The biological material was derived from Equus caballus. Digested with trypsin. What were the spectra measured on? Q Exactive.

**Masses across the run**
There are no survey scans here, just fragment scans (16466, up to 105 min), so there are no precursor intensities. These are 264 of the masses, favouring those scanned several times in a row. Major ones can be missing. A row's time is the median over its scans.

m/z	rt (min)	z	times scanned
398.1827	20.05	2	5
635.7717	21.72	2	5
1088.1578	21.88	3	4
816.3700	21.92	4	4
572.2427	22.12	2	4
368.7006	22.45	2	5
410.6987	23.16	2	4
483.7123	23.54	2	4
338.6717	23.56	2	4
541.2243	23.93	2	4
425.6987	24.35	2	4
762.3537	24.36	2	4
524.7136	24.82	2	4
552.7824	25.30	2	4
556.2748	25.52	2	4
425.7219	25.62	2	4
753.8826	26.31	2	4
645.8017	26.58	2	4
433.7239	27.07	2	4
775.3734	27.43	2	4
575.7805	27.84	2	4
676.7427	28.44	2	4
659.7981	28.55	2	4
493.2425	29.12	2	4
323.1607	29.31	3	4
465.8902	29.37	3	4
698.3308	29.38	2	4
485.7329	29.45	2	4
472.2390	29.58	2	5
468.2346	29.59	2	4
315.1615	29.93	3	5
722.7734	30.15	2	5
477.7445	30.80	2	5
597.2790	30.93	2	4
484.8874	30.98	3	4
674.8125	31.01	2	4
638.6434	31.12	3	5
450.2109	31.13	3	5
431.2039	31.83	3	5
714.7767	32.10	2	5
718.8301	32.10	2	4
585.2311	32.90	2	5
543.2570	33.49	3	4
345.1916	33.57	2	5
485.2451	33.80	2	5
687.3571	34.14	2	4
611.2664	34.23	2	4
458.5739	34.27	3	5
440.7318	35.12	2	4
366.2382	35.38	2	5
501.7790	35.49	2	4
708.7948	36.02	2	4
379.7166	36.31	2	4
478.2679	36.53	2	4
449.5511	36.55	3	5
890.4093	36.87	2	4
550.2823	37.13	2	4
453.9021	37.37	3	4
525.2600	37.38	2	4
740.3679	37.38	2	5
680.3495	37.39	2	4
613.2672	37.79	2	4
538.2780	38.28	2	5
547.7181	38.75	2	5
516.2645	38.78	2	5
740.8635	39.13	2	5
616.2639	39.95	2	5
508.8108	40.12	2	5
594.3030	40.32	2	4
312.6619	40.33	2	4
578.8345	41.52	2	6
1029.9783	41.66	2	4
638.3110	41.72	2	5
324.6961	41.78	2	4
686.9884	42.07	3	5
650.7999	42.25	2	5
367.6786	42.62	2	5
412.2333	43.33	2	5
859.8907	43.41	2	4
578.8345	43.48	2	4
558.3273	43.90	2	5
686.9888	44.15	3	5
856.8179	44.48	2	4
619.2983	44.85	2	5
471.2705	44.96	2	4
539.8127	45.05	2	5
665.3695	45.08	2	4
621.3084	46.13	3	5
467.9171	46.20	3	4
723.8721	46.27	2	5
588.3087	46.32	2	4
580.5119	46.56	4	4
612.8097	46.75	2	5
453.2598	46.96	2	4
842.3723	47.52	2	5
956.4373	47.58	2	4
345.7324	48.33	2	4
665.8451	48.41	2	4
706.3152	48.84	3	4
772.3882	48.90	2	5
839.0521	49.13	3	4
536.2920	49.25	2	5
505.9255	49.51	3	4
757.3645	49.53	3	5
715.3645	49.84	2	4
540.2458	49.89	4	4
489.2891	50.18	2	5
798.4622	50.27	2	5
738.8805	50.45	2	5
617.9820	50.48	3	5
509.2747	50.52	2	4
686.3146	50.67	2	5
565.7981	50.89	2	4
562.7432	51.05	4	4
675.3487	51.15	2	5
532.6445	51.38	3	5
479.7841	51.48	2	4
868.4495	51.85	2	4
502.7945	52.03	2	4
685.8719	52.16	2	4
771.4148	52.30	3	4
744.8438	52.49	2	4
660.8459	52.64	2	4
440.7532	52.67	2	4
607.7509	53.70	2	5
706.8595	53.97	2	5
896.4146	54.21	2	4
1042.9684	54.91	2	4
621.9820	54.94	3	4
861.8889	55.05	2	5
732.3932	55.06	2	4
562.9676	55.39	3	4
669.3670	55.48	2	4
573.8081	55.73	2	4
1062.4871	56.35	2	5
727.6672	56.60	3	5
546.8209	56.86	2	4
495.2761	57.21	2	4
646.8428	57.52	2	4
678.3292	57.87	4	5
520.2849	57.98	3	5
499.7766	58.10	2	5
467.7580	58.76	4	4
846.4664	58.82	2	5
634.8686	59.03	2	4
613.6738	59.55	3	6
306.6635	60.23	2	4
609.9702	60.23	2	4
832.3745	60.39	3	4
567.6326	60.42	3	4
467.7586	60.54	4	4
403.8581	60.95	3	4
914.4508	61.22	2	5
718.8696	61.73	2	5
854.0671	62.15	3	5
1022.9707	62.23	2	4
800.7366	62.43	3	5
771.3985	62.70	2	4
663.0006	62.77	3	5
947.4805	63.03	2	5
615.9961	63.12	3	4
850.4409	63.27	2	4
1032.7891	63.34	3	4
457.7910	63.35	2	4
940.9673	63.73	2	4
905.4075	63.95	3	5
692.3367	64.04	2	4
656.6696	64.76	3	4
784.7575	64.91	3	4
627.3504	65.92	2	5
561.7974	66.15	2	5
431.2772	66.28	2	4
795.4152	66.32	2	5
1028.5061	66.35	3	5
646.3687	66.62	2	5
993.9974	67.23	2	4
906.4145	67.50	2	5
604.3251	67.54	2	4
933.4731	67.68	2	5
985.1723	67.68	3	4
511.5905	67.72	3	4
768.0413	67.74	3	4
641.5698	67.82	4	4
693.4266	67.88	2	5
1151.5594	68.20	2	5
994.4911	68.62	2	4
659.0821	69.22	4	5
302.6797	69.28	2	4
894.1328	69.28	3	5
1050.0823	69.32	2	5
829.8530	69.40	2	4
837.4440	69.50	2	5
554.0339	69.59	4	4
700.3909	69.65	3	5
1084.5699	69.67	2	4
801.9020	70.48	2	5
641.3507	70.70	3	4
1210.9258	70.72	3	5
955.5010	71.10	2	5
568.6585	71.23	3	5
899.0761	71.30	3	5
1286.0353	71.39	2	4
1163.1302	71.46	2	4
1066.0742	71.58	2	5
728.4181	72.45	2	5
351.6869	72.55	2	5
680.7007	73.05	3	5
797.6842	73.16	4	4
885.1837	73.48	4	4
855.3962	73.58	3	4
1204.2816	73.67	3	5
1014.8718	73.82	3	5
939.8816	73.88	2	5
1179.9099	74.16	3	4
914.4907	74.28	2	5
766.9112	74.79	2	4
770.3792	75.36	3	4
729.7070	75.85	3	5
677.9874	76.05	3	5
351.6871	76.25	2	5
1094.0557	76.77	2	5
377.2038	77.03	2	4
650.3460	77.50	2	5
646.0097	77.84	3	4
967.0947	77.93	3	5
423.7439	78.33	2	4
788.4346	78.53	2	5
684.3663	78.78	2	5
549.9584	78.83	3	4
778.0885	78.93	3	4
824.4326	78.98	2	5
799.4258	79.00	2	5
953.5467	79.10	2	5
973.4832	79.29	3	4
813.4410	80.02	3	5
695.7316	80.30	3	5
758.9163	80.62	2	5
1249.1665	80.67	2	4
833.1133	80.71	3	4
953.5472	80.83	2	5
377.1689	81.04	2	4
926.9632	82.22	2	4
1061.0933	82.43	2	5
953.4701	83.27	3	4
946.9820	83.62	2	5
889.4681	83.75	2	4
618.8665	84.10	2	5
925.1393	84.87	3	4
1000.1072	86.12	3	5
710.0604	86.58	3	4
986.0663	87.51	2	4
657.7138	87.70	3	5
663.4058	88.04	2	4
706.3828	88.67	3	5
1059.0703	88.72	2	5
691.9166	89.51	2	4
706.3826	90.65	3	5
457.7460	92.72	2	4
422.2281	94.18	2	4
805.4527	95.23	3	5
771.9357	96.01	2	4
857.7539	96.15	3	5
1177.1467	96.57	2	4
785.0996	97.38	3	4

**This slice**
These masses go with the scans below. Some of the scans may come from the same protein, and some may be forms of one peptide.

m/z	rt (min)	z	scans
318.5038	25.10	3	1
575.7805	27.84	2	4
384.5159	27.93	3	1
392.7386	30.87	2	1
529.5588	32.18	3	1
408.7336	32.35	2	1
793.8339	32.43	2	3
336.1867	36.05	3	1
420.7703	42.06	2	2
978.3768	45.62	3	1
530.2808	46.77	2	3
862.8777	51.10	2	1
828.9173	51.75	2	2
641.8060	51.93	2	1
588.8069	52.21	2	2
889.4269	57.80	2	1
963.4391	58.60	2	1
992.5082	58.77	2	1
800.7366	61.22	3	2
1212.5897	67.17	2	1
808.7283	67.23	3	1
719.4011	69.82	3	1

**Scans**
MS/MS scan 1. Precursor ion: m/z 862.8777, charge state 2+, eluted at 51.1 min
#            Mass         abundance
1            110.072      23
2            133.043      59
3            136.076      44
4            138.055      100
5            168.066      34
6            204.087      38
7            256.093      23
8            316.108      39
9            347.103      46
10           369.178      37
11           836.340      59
Labelled peaks:
ion	m/z
y(2)	316.108
y(6)	836.340
b(3)	347.103
imm H	110.072
imm C(cam)	133.043
imm Y	136.076
Best match: GEC[Carbamidomethyl]LITQSPPYYHC[Carbamidomethyl]
Posterior probability: 0.60
Source protein: Hyaluronan binding protein 2 (HABP2, F6VZ73), if the peptide is right

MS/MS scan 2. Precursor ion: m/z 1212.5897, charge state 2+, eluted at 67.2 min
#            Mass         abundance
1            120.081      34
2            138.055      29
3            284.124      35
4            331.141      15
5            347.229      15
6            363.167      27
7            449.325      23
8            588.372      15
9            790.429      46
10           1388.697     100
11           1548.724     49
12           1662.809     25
Labelled peaks:
ion	m/z
y(3)	347.229
y(5)	588.372
y(7)	790.429
y(13)	1388.697
y(14)	1548.724
b(3)-H2O	284.124
TFN internal	363.167
imm F	120.081
Best match: EATFNSLLC[Carbamidomethyl]PSDAEVSDQLSLK
Posterior probability: 0.60
Source protein: Alpha-2-macroglobulin (A2M, F6RI47), if the peptide is right

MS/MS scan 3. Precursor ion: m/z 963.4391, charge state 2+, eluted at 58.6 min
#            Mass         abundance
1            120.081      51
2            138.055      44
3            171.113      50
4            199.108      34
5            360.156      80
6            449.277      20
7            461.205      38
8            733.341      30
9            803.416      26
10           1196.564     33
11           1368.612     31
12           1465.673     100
Labelled peaks:
ion	m/z
y(7)	803.416
y(10)	1196.564
y(12)	1368.612
y(13)	1465.673
y(13)++	733.341
b(2)	199.108
b(4)	461.205
a(2)	171.113
PFD internal	360.156
imm F	120.081
Best match: TPFDPGDTYESAFHVSR
Posterior probability: 0.90
Source protein: Serpin family A member 3 (SERPINA3, F6ZLR1)

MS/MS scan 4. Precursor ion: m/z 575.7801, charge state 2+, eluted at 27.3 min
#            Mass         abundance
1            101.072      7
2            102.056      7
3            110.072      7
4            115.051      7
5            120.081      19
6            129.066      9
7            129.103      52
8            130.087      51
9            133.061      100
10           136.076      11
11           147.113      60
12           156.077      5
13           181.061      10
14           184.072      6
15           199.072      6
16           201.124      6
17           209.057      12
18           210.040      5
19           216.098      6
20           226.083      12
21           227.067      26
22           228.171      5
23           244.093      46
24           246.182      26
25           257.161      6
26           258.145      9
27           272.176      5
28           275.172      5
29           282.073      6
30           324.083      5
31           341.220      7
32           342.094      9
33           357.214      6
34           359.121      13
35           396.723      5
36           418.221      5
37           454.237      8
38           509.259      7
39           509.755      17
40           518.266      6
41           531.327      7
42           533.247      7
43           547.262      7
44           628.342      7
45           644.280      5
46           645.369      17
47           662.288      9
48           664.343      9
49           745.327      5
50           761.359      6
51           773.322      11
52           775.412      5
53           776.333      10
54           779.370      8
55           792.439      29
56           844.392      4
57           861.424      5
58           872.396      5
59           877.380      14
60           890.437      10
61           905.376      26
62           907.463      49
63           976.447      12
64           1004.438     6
Labelled peaks:
ion	m/z
y(1)	147.113
y(2)	246.182
y(4)	531.327
y(5)	645.369
y(6)	792.439
y(6)++	396.723
y(7)	907.463
y(7)++	454.237
y(8)++	518.266
b(2)	244.093
b(3)	359.121
b(6)	776.333
b(7)	905.376
b(8)	1004.438
y(1)-H2O	129.103
y(1)-NH3	130.087
y(2)-H2O	228.171
y(3)-H2O	357.214
y(4)-H2O++	257.161
y(5)-NH3	628.342
y(6)-NH3	775.412
y(7)-NH3	890.437
y(8)-H2O++	509.259
y(8)-NH3++	509.755
b(2)-H2O	226.083
b(2)-NH3	227.067
b(3)-NH3	342.094
a(2)	216.098
a(7)	877.380
a(8)	976.447
FNR internal	418.221
DFNR internal	533.247
FNRE internal	547.262
imm Q	101.072
imm E	102.056
imm F	120.081
Best match: DQDFNREVK
Posterior probability: 0.99
Source protein: Prothrombin (F2, F7BFJ1)

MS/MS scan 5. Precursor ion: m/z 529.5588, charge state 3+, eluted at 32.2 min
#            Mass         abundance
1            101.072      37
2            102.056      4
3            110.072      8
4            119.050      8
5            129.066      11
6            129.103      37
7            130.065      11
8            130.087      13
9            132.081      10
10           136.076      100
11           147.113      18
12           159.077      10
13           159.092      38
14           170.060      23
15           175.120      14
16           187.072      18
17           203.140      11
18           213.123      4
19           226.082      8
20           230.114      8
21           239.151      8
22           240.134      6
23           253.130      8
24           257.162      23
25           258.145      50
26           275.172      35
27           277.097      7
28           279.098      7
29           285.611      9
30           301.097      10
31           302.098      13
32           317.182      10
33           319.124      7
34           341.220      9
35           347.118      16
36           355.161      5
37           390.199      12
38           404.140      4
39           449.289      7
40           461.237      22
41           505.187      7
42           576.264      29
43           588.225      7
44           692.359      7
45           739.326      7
Labelled peaks:
ion	m/z
y(1)	147.113
y(2)	275.172
y(3)	390.199
y(4)	461.237
y(5)	576.264
y(6)	739.326
b(2)	347.118
b(3)	404.140
b(4)	505.187
y(1)-H2O	129.103
y(1)-NH3	130.087
y(2)-H2O	257.162
y(2)-NH3	258.145
b(5)-H2O	588.225
a(2)	319.124
GT internal	159.077
DA internal	187.072
TQ internal	230.114
YD internal	279.098
DAD internal	302.098
imm Q	101.072
imm Y	136.076
imm W	159.092
Best match: WC[Carbamidomethyl]GTTQNYDADQK
Posterior probability: 0.99
Source protein: Fibronectin (FN1, Q28377)

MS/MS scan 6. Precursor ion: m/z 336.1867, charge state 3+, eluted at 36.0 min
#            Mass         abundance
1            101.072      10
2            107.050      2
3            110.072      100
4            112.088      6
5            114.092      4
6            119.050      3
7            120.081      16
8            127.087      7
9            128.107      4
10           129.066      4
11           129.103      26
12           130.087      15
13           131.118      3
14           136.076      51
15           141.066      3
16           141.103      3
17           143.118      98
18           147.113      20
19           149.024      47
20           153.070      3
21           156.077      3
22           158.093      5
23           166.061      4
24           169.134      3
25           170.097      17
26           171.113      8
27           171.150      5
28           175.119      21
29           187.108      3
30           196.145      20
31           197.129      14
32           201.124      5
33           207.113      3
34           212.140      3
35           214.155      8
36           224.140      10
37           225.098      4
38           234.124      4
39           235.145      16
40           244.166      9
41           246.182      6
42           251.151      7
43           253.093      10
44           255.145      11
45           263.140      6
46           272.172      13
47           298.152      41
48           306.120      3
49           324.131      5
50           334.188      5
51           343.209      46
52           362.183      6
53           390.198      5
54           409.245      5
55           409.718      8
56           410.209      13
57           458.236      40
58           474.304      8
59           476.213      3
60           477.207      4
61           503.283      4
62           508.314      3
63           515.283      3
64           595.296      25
Labelled peaks:
ion	m/z
y(1)	175.119
y(2)	272.172
y(3)	343.209
y(4)	458.236
y(5)	595.296
y(5)++	298.152
b(2)	171.113
y(1)-NH3	158.093
y(2)-NH3	255.145
y(7)-H2O++	409.718
y(7)-NH3++	410.209
a(2)	143.118
HD-CO internal	225.098
LH internal	251.151
HD internal	253.093
HDA internal	324.131
imm Q	101.072
imm H	110.072
imm R-NH3	112.088
Best match: GLQLHDAPR
Posterior probability: 0.99
Source protein: C4a anaphylatoxin (LOC100059239, A0A9L0R7H5)

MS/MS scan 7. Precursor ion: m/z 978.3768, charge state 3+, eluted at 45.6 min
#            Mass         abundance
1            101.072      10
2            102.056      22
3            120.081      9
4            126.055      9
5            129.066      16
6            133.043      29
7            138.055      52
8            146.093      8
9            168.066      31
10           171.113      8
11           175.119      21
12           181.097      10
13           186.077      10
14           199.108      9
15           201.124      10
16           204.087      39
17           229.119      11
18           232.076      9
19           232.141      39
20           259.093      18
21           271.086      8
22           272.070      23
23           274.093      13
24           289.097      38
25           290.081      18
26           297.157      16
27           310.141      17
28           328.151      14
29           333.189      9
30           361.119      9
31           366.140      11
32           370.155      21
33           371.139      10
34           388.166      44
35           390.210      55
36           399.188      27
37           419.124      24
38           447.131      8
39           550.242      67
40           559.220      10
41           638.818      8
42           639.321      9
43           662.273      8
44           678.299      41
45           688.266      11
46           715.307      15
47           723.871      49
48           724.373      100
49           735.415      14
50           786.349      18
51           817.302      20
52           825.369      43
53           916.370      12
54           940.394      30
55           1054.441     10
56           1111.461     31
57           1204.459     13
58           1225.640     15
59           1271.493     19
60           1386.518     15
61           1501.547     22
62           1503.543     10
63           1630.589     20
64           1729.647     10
Labelled peaks:
ion	m/z
y(1)	175.119
y(2)	232.141
y(3)	333.189
y(4)	390.210
y(5)	550.242
y(6)	678.299
y(7)	825.369
y(8)	940.394
y(9)	1054.441
y(10)	1111.461
y(11)	1271.493
y(12)	1386.518
y(13)	1501.547
y(14)	1630.589
y(15)	1729.647
b(2)	289.097
b(3)	388.166
b(6)	715.307
b(7)	786.349
b(10)	1204.459
b(2)-H2O	271.086
b(2)-NH3	272.070
b(3)-H2O	370.155
b(3)-NH3	371.139
a(1)	101.072
PT-CO internal	171.113
PT-H2O internal	181.097
PT internal	199.108
EV-CO internal	201.124
EV internal	229.119
AC[Carbamidomethyl] internal	232.076
EE internal	259.093
C[Carbamidomethyl]E internal	290.081
PTE-H2O internal	310.141
PTE internal	328.151
EAC[Carbamidomethyl] internal	361.119
PTEA internal	399.188
C[Carbamidomethyl]EE internal	419.124
DC[Carbamidomethyl]GN internal	447.131
PTEAC[Carbamidomethyl] internal	559.220
PTEAC[Carbamidomethyl]E internal	688.266
imm E	102.056
imm F	120.081
imm C(cam)	133.043
Best match: QC[Carbamidomethyl]VPTEAC[Carbamidomethyl]EEVEDDC[Carbamidomethyl]GNDFQC[Carbamidomethyl]GTGR
Posterior probability: 0.99
Source protein: Complement component C9 (C9, P48770)

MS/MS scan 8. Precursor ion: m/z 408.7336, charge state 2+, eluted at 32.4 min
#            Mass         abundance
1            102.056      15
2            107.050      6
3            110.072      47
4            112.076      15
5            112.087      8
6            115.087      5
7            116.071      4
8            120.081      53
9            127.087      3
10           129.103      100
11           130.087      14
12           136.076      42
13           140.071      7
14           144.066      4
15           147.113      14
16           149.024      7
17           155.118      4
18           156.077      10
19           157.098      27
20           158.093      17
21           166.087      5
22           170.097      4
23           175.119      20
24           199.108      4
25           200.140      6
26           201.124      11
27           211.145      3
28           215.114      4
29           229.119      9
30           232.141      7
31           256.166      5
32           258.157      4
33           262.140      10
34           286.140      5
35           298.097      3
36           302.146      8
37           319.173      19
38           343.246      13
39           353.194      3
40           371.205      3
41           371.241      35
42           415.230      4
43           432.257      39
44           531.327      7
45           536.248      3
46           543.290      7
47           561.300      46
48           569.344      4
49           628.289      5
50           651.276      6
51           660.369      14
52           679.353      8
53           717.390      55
Labelled peaks:
ion	m/z
y(1)	175.119
y(2)	232.141
y(3)	319.173
y(4)	432.257
y(5)	561.300
y(6)	660.369
y(7)	717.390
b(2)	157.098
b(3)	256.166
y(1)-NH3	158.093
y(2)-NH3	215.114
y(3)-NH3	302.146
y(4)-NH3	415.230
y(5)-H2O	543.290
a(2)	129.103
LS internal	201.124
VE internal	229.119
GVE internal	286.140
imm E	102.056
imm R-NH3	112.087
Best match: VGVELSGR
Posterior probability: 0.99
Source protein: Apolipoprotein B (APOB, A0A3Q2HRX3)

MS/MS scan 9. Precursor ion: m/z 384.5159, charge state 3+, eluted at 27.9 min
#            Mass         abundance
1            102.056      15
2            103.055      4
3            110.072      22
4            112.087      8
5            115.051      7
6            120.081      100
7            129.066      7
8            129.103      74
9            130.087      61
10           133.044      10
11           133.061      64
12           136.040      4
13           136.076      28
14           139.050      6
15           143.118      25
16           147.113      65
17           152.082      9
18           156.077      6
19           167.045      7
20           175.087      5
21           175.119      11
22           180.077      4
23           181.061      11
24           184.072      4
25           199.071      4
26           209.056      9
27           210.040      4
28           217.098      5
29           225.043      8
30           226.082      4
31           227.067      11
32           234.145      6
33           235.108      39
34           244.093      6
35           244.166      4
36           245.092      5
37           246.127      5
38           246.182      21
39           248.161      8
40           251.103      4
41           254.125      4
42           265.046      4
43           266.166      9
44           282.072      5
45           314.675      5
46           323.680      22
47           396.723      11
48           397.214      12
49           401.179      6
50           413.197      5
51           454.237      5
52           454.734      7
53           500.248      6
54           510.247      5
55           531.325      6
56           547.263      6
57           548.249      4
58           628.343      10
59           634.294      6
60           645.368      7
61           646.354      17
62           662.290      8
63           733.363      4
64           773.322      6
Against scan 4, this peptide measures about 0.98 Da heavier. The peaks in common include that scan's b(2), y(1), y(2) and y(4). Moved by the same mass, divided by the ion's charge: scan 4's y(5) to 646.354, y(6)++ to 397.214.
Labelled peaks:
ion	m/z
y(1)	147.113
y(2)	246.182
y(4)	531.325
y(4)++	266.166
y(5)	646.354
y(5)++	323.680
y(6)++	397.214
b(2)	244.093
y(1)-H2O	129.103
y(1)-NH3	130.087
y(5)-H2O	628.343
y(5)-H2O++	314.675
y(8)-NH3++	510.247
b(2)-H2O	226.082
b(2)-NH3	227.067
N[Deamidated]RE internal	401.179
N[Deamidated]REV internal	500.248
FN[Deamidated]RE internal	548.249
imm E	102.056
imm R-NH3	112.087
imm F	120.081
Best match: DQDFN[Deamidated]REVK
Posterior probability: 0.99
Source protein: Prothrombin (F2, F7BFJ1)

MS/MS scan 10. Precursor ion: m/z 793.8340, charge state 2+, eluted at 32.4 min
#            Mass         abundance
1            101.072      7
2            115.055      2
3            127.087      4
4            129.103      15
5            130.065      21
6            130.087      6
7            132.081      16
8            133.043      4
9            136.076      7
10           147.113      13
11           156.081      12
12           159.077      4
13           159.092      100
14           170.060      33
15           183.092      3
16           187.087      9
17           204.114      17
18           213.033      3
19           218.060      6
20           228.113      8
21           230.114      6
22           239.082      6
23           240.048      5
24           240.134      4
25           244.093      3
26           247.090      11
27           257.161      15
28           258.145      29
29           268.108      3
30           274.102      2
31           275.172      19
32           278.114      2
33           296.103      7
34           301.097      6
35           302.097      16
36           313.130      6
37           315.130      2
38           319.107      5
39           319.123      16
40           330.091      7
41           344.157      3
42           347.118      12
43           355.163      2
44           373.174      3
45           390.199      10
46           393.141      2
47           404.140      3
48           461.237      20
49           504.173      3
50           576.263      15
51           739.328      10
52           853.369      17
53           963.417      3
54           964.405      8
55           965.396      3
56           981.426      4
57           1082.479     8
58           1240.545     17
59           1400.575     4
Same neutral mass as scan 5, at another charge and at about the same time. The peaks in common include that scan's b(2), b(3), y(1), y(2), y(3), y(4), y(5) and y(6).
Labelled peaks:
ion	m/z
y(1)	147.113
y(2)	275.172
y(3)	390.199
y(4)	461.237
y(5)	576.263
y(6)	739.328
y(7)	853.369
y(8)	981.426
y(9)	1082.479
y(11)	1240.545
y(12)	1400.575
b(2)	347.118
b(3)	404.140
y(1)-H2O	129.103
y(1)-NH3	130.087
y(2)-H2O	257.161
y(2)-NH3	258.145
y(3)-NH3	373.174
y(8)-H2O	963.417
y(8)-NH3	964.405
a(2)	319.123
GT internal	159.077
C[Carbamidomethyl]G internal	218.060
TQ internal	230.114
DQ internal	244.093
NY internal	278.114
C[Carbamidomethyl]GT-H2O internal	301.097
DAD internal	302.097
ADQ internal	315.130
C[Carbamidomethyl]GT internal	319.107
TQN internal	344.157
NYD internal	393.141
imm Q	101.072
imm C(cam)	133.043
imm Y	136.076
imm W	159.092
Best match: WC[Carbamidomethyl]GTTQNYDADQK
Posterior probability: 0.99
Source protein: Fibronectin (FN1, Q28377)

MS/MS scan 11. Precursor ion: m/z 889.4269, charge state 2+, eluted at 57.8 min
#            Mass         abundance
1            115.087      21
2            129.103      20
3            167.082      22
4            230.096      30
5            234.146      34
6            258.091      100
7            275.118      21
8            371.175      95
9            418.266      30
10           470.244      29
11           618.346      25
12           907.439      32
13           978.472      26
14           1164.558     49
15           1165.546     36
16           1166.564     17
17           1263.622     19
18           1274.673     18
Labelled peaks:
ion	m/z
y(2)	234.146
y(4)	418.266
y(6)	618.346
y(9)	907.439
y(10)	978.472
y(11)	1164.558
y(12)	1263.622
y(1)-H2O	129.103
PC[Carbamidomethyl]L internal	371.175
PC[Carbamidomethyl]LV internal	470.244
Best match: GSPC[Carbamidomethyl]LVWASSDAEALSK
Posterior probability: 0.90
Source protein: Prothrombin (F2, F7BFJ1)

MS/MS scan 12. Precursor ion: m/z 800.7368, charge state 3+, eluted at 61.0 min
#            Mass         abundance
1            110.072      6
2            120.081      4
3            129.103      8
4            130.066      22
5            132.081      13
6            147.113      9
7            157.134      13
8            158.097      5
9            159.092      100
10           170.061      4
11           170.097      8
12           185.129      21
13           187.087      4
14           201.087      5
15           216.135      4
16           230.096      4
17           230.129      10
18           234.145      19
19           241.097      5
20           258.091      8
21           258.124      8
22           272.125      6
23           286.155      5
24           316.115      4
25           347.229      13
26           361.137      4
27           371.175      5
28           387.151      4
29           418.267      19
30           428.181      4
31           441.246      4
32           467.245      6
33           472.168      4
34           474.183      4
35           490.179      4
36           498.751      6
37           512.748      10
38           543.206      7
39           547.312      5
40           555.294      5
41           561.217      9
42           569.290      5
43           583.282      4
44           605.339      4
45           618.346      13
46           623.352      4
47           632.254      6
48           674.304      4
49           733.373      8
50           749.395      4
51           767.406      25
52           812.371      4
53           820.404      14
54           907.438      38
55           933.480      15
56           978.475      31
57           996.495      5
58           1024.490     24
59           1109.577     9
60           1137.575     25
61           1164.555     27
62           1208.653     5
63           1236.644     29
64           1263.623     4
Relative to scan 11, this peptide measures about 622.35 Da heavier. Recurring here: scan 11's y(2), y(4), y(6), y(9), y(10), y(11) and y(12).
Labelled peaks:
ion	m/z
y(1)	147.113
y(2)	234.145
y(3)	347.229
y(4)	418.267
y(5)	547.312
y(6)	618.346
y(7)	733.373
y(8)	820.404
y(9)	907.438
y(10)	978.475
y(11)	1164.555
y(12)	1263.623
b(2)	185.129
b(6)	623.352
b(8)	767.406
b(10)	1024.490
b(10)++	512.748
b(11)	1137.575
b(11)++	569.290
b(12)	1236.644
y(1)-H2O	129.103
y(2)-H2O	216.135
b(6)-H2O	605.339
b(8)-H2O	749.395
a(2)	157.134
a(10)	996.495
a(11)	1109.577
a(12)	1208.653
AE internal	201.087
PC[Carbamidomethyl]-CO internal	230.096
WA-CO internal	230.129
PC[Carbamidomethyl] internal	258.091
WA internal	258.124
AEA internal	272.125
VW internal	286.155
DAE internal	316.115
ASSD internal	361.137
PC[Carbamidomethyl]L internal	371.175
DAEA internal	387.151
imm H	110.072
imm W	159.092
Best match: LAVTTHGSPC[Carbamidomethyl]LVWASSDAEALSK
Posterior probability: 0.99
Source protein: Prothrombin (F2, F7BFJ1)

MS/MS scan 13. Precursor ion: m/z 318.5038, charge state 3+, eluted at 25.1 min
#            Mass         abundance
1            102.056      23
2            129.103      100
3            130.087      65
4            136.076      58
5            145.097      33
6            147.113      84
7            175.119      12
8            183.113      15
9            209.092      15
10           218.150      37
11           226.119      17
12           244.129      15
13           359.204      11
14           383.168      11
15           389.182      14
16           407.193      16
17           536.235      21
Labelled peaks:
ion	m/z
y(1)	147.113
y(2)	218.150
b(2)	244.129
b(3)	407.193
b(4)	536.235
y(1)-H2O	129.103
y(1)-NH3	130.087
b(2)-H2O	226.119
b(3)-H2O	389.182
imm E	102.056
imm Y	136.076
Best match: DKYEVTAK
Posterior probability: 0.99
Source protein: Complement component C9 (C9, P48770)

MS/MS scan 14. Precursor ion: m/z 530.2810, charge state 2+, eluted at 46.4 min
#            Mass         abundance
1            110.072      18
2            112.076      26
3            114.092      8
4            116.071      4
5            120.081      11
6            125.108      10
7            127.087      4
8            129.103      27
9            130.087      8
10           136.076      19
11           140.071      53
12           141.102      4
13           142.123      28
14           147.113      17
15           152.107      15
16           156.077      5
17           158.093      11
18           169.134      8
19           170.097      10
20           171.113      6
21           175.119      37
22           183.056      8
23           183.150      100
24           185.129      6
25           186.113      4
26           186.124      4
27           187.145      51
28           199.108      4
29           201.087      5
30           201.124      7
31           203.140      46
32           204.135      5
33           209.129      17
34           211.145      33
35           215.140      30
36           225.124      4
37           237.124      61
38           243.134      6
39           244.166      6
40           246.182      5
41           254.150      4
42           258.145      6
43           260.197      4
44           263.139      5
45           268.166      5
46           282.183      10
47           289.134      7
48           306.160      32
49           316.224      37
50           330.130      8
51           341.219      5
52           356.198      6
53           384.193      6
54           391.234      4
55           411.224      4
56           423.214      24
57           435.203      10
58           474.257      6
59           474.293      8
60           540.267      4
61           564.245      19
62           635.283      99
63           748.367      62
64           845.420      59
Labelled peaks:
ion	m/z
y(1)	175.119
y(2)	306.160
y(3)	435.203
y(4)	564.245
y(5)	635.283
y(6)	748.367
y(7)	845.420
y(7)++	423.214
b(2)	215.140
y(1)-NH3	158.093
y(2)-NH3	289.134
a(2)	187.145
PLA internal	282.183
AEE internal	330.130
PLAE internal	411.224
PLAEE internal	540.267
Best match: LTPLAEEMR
Posterior probability: 0.99
Source protein: Apolipoprotein A-I (APOA1, A0A9L0RR06)

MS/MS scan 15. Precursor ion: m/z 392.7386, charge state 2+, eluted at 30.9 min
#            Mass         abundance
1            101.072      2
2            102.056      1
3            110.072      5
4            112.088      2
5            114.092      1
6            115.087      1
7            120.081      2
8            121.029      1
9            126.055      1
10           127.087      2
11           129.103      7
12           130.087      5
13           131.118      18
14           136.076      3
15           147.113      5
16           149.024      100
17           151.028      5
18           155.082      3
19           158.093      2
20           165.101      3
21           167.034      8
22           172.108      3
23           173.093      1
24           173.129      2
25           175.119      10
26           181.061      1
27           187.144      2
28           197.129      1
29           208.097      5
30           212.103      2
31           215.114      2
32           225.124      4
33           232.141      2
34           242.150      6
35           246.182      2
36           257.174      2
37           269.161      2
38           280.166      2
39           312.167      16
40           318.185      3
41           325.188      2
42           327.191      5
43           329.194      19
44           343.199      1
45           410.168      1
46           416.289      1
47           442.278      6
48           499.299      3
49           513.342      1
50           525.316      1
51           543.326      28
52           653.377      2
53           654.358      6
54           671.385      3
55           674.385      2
Labelled peaks:
ion	m/z
y(1)	175.119
y(2)	232.141
y(3)	329.194
y(4)	442.278
y(5)	543.326
y(6)	671.385
b(2)	242.150
b(3)	343.199
y(1)-NH3	158.093
y(2)-NH3	215.114
y(3)-NH3	312.167
y(5)-H2O	525.316
y(6)-H2O	653.377
y(6)-NH3	654.358
y(6)-H2O++	327.191
b(2)-NH3	225.124
b(3)-H2O	325.188
imm Q	101.072
imm R-NH3	112.088
Best match: LQTLPGR
Posterior probability: 0.99
Source protein: Carboxypeptidase N subunit 2 (CPN2, A0A9L0SFU2)

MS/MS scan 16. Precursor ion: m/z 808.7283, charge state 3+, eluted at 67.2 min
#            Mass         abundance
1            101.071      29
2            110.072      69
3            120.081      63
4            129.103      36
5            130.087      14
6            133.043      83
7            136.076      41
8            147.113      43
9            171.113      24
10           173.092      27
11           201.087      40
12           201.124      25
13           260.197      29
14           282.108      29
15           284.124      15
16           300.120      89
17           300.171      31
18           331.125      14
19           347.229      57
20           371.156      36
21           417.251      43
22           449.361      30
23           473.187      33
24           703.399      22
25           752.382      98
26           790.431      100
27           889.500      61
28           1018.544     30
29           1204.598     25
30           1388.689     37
Labelled peaks:
ion	m/z
y(1)	147.113
y(2)	260.197
y(3)	347.229
y(6)	703.399
y(7)	790.431
y(8)	889.500
y(9)	1018.544
y(11)	1204.598
y(13)	1388.689
b(2)	201.087
y(1)-H2O	129.103
y(1)-NH3	130.087
b(3)-H2O	284.124
a(2)	173.092
SL internal	201.124
PSD-H2O internal	282.108
PSD internal	300.120
SDQ internal	331.125
PSDA internal	371.156
imm Q	101.071
imm F	120.081
imm C(cam)	133.043
Best match: EATFNSLLC[Carbamidomethyl]PSDAEVSDQLSLK
Posterior probability: 0.90
Source protein: Alpha-2-macroglobulin (A2M, F6RI47)

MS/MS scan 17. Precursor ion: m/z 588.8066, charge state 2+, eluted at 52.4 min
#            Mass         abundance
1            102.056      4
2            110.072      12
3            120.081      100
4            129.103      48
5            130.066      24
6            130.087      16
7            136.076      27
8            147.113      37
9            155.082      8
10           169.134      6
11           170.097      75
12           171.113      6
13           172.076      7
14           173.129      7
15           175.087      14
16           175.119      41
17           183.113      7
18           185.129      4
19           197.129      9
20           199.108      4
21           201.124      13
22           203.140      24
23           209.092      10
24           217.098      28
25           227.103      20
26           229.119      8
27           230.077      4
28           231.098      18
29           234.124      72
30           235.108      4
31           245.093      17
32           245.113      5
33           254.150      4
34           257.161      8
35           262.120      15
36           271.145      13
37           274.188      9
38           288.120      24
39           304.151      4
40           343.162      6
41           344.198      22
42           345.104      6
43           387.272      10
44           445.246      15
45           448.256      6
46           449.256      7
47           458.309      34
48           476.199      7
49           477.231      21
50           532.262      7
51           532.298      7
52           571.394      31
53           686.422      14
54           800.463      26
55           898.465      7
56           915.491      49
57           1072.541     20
Labelled peaks:
ion	m/z
y(1)	175.119
y(2)	274.188
y(3)	387.272
y(4)	458.309
y(5)	571.394
y(6)	686.422
y(7)	800.463
y(8)	915.491
b(2)	262.120
y(2)-NH3	257.161
y(8)-NH3	898.465
b(2)-NH3	245.093
a(2)	234.124
IA internal	185.129
DI-CO internal	201.124
DI internal	229.119
DN internal	230.077
NDI internal	343.162
DND internal	345.104
imm F	120.081
Best match: NFDNDIALVR
Posterior probability: 0.99
Source protein: Complement C1s subcomponent (C1S, A0A9L0SXE9)

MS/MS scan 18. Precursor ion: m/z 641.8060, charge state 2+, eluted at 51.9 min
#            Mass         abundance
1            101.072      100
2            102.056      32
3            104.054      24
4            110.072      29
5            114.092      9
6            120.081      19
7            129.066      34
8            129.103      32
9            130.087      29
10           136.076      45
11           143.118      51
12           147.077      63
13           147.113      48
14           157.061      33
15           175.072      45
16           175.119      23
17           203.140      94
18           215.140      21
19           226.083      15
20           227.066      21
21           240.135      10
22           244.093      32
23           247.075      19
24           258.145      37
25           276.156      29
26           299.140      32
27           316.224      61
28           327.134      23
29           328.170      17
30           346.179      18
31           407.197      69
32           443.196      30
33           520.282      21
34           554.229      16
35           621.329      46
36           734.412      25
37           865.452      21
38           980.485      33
Labelled peaks:
ion	m/z
y(1)	147.113
y(2)	276.156
y(3)	407.197
y(4)	520.282
y(5)	621.329
y(6)	734.412
y(7)	865.452
y(8)	980.485
b(2)	175.072
y(1)-H2O	129.103
y(1)-NH3	130.087
y(2)-H2O	258.145
b(2)-H2O	157.061
a(2)	147.077
LT internal	215.140
QD internal	244.093
DM internal	247.075
MLT-H2O internal	328.170
MLT internal	346.179
imm Q	101.072
imm E	102.056
imm M	104.054
Best match: SSQDMLTIMEK
Posterior probability: 0.99
Source protein: Serpin family G member 1 (SERPING1, F7CZW9)

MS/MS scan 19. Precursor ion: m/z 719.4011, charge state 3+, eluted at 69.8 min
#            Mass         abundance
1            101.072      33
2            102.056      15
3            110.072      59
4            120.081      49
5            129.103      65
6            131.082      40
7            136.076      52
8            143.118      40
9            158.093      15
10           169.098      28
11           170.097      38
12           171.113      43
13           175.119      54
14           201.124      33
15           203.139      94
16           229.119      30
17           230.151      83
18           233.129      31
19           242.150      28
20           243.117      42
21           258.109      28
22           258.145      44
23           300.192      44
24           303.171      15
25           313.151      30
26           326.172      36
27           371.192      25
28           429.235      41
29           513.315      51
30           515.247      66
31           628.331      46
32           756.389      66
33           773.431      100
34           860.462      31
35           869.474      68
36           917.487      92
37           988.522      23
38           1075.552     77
Labelled peaks:
ion	m/z
y(1)	175.119
y(5)	513.315
y(7)	773.431
y(8)	860.462
y(9)	917.487
y(10)	988.522
y(11)	1075.552
b(2)	258.145
b(4)	515.247
b(5)	628.331
b(6)	756.389
b(7)	869.474
y(1)-NH3	158.093
a(1)	131.082
a(2)	230.151
AV-CO internal	143.118
PA internal	169.098
AV internal	171.113
LQ internal	242.150
QE internal	258.109
LVS internal	300.192
AGSP internal	313.151
QEL internal	371.192
imm Q	101.072
imm E	102.056
imm Y	136.076
Best match: [Carbamidomethyl]-TVQELQLLVSAGSPYPAVAR
Posterior probability: 0.55
Alternatives: TVQE[Carbamidomethyl]LQLLVSAGSPYPAVAR (0.20)
Source protein: C4a anaphylatoxin (LOC100059239, A0A9L0R7H5), if the peptide is right

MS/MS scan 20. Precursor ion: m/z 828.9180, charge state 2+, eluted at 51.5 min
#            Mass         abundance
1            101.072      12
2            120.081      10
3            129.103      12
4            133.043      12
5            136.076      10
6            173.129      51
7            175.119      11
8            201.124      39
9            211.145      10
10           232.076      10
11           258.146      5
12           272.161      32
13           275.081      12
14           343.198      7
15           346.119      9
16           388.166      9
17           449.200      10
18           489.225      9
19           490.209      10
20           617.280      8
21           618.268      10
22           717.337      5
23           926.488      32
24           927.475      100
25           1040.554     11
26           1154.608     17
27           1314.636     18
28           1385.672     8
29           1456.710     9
Labelled peaks:
ion	m/z
y(1)	175.119
y(11)	1385.672
y(12)	1456.710
b(2)	201.124
b(3)	272.161
a(2)	173.129
imm F	120.081
imm Y	136.076
Best match: SLAFLYSNNELTER
Posterior probability: 0.55
Source protein: RNA-directed DNA polymerase (A0A9L0TL21), if the peptide is right

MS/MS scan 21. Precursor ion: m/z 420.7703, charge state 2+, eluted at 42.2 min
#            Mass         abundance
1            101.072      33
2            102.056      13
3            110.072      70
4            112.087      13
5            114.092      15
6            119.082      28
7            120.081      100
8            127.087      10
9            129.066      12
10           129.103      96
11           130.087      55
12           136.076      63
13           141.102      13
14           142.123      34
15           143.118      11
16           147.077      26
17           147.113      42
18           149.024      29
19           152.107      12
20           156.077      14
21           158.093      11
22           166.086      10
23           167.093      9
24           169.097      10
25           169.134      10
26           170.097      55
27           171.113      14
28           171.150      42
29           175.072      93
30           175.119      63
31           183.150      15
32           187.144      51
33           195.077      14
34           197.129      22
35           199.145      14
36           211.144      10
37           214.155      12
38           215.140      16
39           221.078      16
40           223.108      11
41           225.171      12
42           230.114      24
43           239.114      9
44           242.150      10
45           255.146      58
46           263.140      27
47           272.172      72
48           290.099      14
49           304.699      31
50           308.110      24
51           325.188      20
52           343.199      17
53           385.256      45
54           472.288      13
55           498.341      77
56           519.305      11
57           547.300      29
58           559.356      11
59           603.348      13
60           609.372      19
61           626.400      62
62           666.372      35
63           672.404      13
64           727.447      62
Labelled peaks:
ion	m/z
y(1)	175.119
y(2)	272.172
y(3)	385.256
y(4)	498.341
y(5)	626.400
y(6)	727.447
b(2)	215.140
b(3)	343.199
y(1)-NH3	158.093
y(2)-NH3	255.146
y(5)-NH3	609.372
b(2)-H2O	197.129
b(3)-H2O	325.188
a(2)	187.144
imm Q	101.072
imm R-NH3	112.087
Best match: ITQLLPR
Posterior probability: 0.99
Source protein: Apolipoprotein B (APOB, A0A3Q2HRX3)

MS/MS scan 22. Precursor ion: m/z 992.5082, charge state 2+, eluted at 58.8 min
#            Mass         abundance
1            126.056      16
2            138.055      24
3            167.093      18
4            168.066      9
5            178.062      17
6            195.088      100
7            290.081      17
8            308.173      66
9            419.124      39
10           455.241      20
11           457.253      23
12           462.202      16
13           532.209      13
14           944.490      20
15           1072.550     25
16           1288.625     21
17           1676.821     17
Labelled peaks:
ion	m/z
y(4)	457.253
y(8)	944.490
y(9)	1072.550
y(11)	1288.625
y(14)	1676.821
b(2)	195.088
b(3)	308.173
b(4)	455.241
a(2)	167.093
Best match: GHLFLQTDQPIYNPGQR
Posterior probability: 0.90
Source protein: C4a anaphylatoxin (LOC100059239, A0A9L0R7H5)

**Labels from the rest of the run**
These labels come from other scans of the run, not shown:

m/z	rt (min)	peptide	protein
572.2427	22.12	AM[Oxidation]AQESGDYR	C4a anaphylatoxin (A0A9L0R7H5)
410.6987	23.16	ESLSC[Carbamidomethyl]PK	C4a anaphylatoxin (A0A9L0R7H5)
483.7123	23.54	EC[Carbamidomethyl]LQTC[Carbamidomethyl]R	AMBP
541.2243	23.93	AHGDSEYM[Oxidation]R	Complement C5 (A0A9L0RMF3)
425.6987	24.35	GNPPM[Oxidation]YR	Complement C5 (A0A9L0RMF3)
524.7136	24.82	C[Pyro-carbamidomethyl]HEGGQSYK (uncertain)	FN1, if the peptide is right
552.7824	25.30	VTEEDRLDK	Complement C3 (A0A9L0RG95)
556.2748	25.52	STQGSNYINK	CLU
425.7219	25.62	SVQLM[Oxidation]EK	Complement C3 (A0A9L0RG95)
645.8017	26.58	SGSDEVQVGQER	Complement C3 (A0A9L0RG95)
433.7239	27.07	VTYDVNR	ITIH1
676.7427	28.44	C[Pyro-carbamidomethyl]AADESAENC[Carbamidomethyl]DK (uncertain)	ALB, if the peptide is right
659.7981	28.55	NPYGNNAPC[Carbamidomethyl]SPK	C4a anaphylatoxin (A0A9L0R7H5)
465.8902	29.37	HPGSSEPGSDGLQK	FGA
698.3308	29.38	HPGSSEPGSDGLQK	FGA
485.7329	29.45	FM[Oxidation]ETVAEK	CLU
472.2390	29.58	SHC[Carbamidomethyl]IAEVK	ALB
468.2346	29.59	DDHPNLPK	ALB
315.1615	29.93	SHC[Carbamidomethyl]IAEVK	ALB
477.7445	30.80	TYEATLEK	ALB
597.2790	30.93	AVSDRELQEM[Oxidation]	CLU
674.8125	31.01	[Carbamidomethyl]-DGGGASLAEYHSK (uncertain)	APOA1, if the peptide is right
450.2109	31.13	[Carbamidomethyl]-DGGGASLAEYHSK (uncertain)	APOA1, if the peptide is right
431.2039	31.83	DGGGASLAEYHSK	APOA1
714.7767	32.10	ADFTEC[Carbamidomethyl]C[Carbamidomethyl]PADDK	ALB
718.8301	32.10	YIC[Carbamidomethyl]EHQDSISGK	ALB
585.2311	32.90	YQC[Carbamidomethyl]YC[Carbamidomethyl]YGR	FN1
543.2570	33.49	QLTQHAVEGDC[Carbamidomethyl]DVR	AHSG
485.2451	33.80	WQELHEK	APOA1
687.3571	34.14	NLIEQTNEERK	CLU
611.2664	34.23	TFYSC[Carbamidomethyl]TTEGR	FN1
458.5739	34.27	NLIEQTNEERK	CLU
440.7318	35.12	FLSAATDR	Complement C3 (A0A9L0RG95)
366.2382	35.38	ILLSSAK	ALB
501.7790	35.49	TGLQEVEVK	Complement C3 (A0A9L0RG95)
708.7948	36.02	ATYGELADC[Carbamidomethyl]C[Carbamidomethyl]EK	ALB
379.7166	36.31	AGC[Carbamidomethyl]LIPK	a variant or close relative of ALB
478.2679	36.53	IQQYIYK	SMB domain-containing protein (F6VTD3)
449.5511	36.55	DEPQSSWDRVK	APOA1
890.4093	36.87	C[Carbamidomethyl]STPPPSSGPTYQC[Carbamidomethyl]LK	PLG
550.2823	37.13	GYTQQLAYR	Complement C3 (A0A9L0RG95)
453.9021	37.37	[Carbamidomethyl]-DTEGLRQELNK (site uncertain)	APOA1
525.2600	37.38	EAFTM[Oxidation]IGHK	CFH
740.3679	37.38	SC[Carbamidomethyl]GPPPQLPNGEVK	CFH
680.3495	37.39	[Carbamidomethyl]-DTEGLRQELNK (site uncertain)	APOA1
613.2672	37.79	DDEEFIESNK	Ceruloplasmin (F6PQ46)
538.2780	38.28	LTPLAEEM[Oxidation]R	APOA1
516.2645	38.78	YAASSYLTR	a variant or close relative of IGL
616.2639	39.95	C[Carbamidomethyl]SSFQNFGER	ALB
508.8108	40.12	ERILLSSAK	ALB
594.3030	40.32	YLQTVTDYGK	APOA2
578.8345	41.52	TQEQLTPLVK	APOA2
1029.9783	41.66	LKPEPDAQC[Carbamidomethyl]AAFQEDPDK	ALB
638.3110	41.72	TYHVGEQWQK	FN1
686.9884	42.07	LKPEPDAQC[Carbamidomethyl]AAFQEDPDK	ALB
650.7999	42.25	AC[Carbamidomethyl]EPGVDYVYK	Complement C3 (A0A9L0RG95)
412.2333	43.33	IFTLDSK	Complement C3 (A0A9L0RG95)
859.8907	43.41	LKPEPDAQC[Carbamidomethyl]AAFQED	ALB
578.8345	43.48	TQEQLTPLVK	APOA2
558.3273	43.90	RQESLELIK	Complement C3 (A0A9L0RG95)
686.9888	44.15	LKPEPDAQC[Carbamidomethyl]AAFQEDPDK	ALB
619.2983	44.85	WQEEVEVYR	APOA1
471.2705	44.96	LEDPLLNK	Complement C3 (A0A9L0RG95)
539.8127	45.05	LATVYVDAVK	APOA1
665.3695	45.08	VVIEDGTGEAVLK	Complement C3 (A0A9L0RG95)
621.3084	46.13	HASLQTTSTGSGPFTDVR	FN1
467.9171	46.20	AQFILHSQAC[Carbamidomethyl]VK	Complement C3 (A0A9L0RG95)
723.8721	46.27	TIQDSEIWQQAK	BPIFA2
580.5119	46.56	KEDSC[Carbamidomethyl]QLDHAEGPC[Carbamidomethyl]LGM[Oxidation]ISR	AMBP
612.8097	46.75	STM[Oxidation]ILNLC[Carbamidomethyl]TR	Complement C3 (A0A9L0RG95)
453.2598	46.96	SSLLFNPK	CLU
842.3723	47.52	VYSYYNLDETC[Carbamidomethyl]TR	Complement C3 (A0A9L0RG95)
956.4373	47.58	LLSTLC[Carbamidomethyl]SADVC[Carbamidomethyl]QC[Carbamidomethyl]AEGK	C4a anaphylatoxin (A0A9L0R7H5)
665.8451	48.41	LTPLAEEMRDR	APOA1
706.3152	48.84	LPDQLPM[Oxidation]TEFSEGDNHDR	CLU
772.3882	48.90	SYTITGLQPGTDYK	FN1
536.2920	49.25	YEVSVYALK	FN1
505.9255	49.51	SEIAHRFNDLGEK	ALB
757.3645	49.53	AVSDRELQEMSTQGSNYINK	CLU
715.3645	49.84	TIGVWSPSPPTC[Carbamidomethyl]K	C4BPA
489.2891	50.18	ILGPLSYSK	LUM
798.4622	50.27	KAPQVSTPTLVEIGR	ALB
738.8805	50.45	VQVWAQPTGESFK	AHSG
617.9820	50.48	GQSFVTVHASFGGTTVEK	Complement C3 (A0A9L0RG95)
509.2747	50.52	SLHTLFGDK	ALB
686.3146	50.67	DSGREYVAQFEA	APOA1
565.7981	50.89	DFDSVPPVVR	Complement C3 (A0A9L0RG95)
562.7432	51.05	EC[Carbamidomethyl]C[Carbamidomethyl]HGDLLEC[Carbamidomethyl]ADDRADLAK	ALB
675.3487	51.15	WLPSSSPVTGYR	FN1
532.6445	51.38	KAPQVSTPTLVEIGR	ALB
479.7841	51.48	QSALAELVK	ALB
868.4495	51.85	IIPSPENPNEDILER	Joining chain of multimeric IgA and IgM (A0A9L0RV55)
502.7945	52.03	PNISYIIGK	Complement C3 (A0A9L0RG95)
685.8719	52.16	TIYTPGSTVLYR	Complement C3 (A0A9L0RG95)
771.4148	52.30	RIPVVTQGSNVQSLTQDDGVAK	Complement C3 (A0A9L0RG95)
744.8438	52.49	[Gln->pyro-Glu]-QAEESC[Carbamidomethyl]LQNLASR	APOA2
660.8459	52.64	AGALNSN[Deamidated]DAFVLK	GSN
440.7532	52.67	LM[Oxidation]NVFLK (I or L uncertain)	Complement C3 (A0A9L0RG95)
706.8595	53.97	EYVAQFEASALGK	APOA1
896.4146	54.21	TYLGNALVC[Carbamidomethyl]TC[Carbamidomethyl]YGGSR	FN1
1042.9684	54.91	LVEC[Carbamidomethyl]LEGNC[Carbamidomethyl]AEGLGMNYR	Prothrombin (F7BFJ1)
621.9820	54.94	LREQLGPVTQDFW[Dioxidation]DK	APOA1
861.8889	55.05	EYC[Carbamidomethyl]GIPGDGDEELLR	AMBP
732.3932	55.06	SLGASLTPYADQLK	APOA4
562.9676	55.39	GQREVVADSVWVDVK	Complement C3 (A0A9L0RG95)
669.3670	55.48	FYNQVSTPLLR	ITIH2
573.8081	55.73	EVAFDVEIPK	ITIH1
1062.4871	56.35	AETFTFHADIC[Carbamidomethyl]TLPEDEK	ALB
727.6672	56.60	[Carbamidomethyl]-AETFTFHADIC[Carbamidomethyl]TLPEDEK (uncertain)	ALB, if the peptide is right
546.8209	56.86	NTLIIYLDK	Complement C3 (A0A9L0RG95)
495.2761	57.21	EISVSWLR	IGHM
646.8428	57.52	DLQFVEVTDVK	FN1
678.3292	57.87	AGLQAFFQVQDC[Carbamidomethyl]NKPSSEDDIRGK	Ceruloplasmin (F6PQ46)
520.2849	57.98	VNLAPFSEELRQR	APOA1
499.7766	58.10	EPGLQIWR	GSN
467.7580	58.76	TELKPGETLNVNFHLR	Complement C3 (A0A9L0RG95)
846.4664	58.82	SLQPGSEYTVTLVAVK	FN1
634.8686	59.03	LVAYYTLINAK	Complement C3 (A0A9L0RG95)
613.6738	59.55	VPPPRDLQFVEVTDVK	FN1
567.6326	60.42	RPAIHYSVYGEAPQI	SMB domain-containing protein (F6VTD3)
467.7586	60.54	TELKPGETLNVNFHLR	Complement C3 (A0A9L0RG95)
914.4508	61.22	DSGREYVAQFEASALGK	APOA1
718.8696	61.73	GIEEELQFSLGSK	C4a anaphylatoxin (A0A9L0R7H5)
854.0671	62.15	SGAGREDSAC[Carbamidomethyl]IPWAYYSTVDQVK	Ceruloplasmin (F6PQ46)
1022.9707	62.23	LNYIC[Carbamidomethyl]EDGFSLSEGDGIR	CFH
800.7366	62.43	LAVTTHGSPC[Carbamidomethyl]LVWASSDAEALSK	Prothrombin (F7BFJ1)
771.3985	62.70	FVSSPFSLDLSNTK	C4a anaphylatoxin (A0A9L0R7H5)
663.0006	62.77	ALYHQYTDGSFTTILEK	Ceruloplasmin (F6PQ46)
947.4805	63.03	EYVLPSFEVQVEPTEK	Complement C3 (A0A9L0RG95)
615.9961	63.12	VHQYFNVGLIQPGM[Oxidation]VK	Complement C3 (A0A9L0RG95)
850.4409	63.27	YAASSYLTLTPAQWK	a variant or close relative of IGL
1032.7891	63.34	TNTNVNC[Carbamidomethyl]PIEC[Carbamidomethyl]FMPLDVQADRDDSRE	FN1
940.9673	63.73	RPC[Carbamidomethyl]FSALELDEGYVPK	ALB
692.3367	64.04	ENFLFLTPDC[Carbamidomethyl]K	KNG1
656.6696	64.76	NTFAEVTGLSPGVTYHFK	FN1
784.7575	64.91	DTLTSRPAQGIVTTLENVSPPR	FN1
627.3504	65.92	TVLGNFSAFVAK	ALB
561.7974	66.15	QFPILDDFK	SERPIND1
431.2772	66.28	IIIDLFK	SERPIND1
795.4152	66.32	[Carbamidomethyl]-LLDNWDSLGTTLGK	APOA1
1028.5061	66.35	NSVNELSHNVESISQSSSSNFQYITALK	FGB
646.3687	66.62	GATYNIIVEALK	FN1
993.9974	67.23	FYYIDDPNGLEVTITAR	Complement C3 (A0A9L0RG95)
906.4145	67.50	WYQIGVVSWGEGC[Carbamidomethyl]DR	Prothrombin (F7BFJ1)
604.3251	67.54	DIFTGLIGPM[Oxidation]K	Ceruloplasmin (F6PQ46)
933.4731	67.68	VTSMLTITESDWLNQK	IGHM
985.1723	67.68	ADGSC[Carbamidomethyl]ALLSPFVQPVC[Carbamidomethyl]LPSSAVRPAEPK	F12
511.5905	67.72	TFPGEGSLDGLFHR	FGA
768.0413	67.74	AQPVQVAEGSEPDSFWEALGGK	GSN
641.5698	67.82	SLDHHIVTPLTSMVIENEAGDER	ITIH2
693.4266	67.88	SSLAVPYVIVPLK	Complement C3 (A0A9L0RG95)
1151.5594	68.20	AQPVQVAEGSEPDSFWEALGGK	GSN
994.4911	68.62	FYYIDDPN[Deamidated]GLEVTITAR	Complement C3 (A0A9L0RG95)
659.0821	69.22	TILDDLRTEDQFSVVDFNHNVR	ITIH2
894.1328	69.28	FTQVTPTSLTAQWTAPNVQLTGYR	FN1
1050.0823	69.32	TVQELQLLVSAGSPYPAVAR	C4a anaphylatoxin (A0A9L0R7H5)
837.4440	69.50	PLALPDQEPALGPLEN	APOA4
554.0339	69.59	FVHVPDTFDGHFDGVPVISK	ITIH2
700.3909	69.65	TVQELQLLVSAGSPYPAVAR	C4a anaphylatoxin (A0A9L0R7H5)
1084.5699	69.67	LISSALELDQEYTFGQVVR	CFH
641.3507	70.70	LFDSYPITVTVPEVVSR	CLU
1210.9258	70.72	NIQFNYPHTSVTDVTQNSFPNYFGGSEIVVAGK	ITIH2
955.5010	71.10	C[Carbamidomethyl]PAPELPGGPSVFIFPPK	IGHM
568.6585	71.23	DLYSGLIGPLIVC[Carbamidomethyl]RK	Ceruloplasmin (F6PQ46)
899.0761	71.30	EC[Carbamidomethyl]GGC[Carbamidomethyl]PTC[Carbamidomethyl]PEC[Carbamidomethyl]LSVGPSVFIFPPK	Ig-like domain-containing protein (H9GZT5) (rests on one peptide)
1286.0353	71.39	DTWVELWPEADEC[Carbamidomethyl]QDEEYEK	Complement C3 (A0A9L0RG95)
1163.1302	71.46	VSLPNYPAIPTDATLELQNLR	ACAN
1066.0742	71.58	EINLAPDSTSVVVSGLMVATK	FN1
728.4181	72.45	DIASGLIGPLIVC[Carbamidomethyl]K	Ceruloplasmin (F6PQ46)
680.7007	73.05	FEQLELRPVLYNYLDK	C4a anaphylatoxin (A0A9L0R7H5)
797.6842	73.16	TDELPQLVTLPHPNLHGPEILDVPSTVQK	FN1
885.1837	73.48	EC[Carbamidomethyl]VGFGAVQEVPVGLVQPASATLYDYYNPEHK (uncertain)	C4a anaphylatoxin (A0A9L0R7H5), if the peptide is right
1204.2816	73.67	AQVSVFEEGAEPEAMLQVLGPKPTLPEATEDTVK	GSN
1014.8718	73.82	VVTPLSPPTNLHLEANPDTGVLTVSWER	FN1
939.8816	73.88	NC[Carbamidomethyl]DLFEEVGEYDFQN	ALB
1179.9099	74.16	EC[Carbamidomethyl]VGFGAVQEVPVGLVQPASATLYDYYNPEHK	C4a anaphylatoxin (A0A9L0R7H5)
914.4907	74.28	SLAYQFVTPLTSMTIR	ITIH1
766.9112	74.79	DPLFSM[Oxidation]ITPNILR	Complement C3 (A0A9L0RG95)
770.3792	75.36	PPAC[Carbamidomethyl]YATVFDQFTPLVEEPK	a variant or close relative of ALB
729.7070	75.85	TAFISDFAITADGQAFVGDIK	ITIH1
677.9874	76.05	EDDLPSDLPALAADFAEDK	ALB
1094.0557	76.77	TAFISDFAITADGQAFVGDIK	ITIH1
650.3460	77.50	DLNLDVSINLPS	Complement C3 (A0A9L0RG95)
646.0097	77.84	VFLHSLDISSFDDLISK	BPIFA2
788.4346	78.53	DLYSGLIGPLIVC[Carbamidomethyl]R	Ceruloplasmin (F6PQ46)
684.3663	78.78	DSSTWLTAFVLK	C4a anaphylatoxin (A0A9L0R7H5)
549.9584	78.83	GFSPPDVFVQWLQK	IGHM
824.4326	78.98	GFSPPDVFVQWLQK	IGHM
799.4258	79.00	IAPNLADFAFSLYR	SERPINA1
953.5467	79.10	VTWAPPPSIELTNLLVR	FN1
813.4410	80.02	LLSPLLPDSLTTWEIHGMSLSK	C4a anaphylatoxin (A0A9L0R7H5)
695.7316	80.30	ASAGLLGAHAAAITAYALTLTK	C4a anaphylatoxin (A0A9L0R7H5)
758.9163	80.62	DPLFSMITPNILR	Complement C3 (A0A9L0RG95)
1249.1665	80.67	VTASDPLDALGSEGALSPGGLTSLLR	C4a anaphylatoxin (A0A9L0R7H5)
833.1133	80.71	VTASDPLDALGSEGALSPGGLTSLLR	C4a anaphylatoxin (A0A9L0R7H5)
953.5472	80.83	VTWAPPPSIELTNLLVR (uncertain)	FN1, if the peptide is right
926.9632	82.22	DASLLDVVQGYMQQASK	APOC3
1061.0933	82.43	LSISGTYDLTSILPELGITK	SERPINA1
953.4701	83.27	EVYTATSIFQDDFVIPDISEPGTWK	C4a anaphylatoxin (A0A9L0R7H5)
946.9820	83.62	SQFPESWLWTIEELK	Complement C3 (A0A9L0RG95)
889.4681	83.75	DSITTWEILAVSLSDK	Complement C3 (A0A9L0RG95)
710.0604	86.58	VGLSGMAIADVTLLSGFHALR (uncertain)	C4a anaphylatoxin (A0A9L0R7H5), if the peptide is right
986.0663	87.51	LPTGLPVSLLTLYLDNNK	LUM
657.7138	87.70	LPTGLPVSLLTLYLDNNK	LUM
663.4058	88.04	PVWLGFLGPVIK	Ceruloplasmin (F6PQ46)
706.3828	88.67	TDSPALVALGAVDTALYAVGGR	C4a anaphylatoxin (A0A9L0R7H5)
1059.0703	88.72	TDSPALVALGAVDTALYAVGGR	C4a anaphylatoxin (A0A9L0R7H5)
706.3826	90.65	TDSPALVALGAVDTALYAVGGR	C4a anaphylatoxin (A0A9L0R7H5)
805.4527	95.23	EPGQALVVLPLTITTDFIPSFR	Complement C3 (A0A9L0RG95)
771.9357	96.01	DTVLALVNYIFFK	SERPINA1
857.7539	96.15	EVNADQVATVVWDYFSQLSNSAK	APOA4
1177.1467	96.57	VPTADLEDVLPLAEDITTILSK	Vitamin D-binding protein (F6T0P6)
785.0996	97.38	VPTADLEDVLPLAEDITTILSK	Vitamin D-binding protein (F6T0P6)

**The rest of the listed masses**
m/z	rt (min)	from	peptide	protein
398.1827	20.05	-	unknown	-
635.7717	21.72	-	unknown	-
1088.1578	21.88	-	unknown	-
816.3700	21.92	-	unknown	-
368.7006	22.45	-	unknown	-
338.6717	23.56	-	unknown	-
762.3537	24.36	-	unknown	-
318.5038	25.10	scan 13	DKYEVTAK	C9
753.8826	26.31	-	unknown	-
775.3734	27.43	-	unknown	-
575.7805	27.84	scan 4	DQDFNREVK	Prothrombin (F7BFJ1)
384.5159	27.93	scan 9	DQDFN[Deamidated]REVK	Prothrombin (F7BFJ1)
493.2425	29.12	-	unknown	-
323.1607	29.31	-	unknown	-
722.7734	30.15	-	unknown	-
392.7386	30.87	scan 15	LQTLPGR	CPN2
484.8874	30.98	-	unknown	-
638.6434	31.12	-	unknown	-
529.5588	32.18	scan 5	WC[Carbamidomethyl]GTTQNYDADQK	FN1
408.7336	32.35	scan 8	VGVELSGR	APOB
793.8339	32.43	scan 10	WC[Carbamidomethyl]GTTQNYDADQK	FN1
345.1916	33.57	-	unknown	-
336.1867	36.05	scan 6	GLQLHDAPR	C4a anaphylatoxin (A0A9L0R7H5)
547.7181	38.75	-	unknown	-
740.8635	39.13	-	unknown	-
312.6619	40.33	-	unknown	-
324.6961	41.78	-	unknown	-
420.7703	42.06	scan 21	ITQLLPR	APOB
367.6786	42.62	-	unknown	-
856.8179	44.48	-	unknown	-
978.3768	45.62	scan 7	QC[Carbamidomethyl]VPTEAC[Carbamidomethyl]EEVEDDC[Carbamidomethyl]GNDFQC[Carbamidomethyl]GTGR	C9
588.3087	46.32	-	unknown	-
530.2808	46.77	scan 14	LTPLAEEMR	APOA1
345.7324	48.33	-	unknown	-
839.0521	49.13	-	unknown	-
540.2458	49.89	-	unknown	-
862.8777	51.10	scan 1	GEC[Carbamidomethyl]LITQSPPYYHC[Carbamidomethyl] (uncertain)	HABP2, if the peptide is right
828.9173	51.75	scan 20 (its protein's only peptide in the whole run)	SLAFLYSNNELTER (uncertain)	RNA-directed DNA polymerase (A0A9L0TL21), if the peptide is right (rests on one peptide)
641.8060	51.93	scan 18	SSQDMLTIMEK	SERPING1
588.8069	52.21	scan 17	NFDNDIALVR	C1S
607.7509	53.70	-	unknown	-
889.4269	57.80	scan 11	GSPC[Carbamidomethyl]LVWASSDAEALSK	Prothrombin (F7BFJ1)
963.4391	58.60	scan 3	TPFDPGDTYESAFHVSR	SERPINA3
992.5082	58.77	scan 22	GHLFLQTDQPIYNPGQR	C4a anaphylatoxin (A0A9L0R7H5)
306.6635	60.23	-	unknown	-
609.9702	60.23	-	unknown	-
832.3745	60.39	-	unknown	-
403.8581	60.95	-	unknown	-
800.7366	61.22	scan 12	LAVTTHGSPC[Carbamidomethyl]LVWASSDAEALSK	Prothrombin (F7BFJ1)
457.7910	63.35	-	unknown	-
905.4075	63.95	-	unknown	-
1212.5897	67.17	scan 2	EATFNSLLC[Carbamidomethyl]PSDAEVSDQLSLK (uncertain)	A2M, if the peptide is right
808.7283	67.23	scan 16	EATFNSLLC[Carbamidomethyl]PSDAEVSDQLSLK	A2M
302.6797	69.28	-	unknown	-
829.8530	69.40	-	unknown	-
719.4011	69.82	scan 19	[Carbamidomethyl]-TVQELQLLVSAGSPYPAVAR (uncertain)	C4a anaphylatoxin (A0A9L0R7H5), if the peptide is right
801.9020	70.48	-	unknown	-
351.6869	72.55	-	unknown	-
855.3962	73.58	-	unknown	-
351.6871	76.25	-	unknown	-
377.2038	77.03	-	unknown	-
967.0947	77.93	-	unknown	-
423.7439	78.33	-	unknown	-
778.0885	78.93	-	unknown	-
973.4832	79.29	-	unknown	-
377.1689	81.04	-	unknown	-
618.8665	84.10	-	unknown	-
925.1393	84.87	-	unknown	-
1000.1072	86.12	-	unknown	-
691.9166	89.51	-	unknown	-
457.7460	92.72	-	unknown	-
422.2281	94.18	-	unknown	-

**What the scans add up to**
- Scans 4, 9, 11 and 12: 3 peptides of Prothrombin (F2, F7BFJ1). These scans cover residues 225-256 of its 622 residues.
- Scans 6 and 22: 2 peptides of C4a anaphylatoxin (LOC100059239, A0A9L0R7H5). These scans cover residues 40-48 and 139-155 of its 1744 residues. Scan 19 may belong here too.
- Scans 7 and 13: 2 peptides of Complement component C9 (C9, P48770). These scans cover residues 87-111 and 391-398 of its 547 residues.
- Scans 8 and 21: 2 peptides of Apolipoprotein B (APOB, A0A3Q2HRX3). These scans cover residues 572-578 and 1999-2006 of its 4562 residues.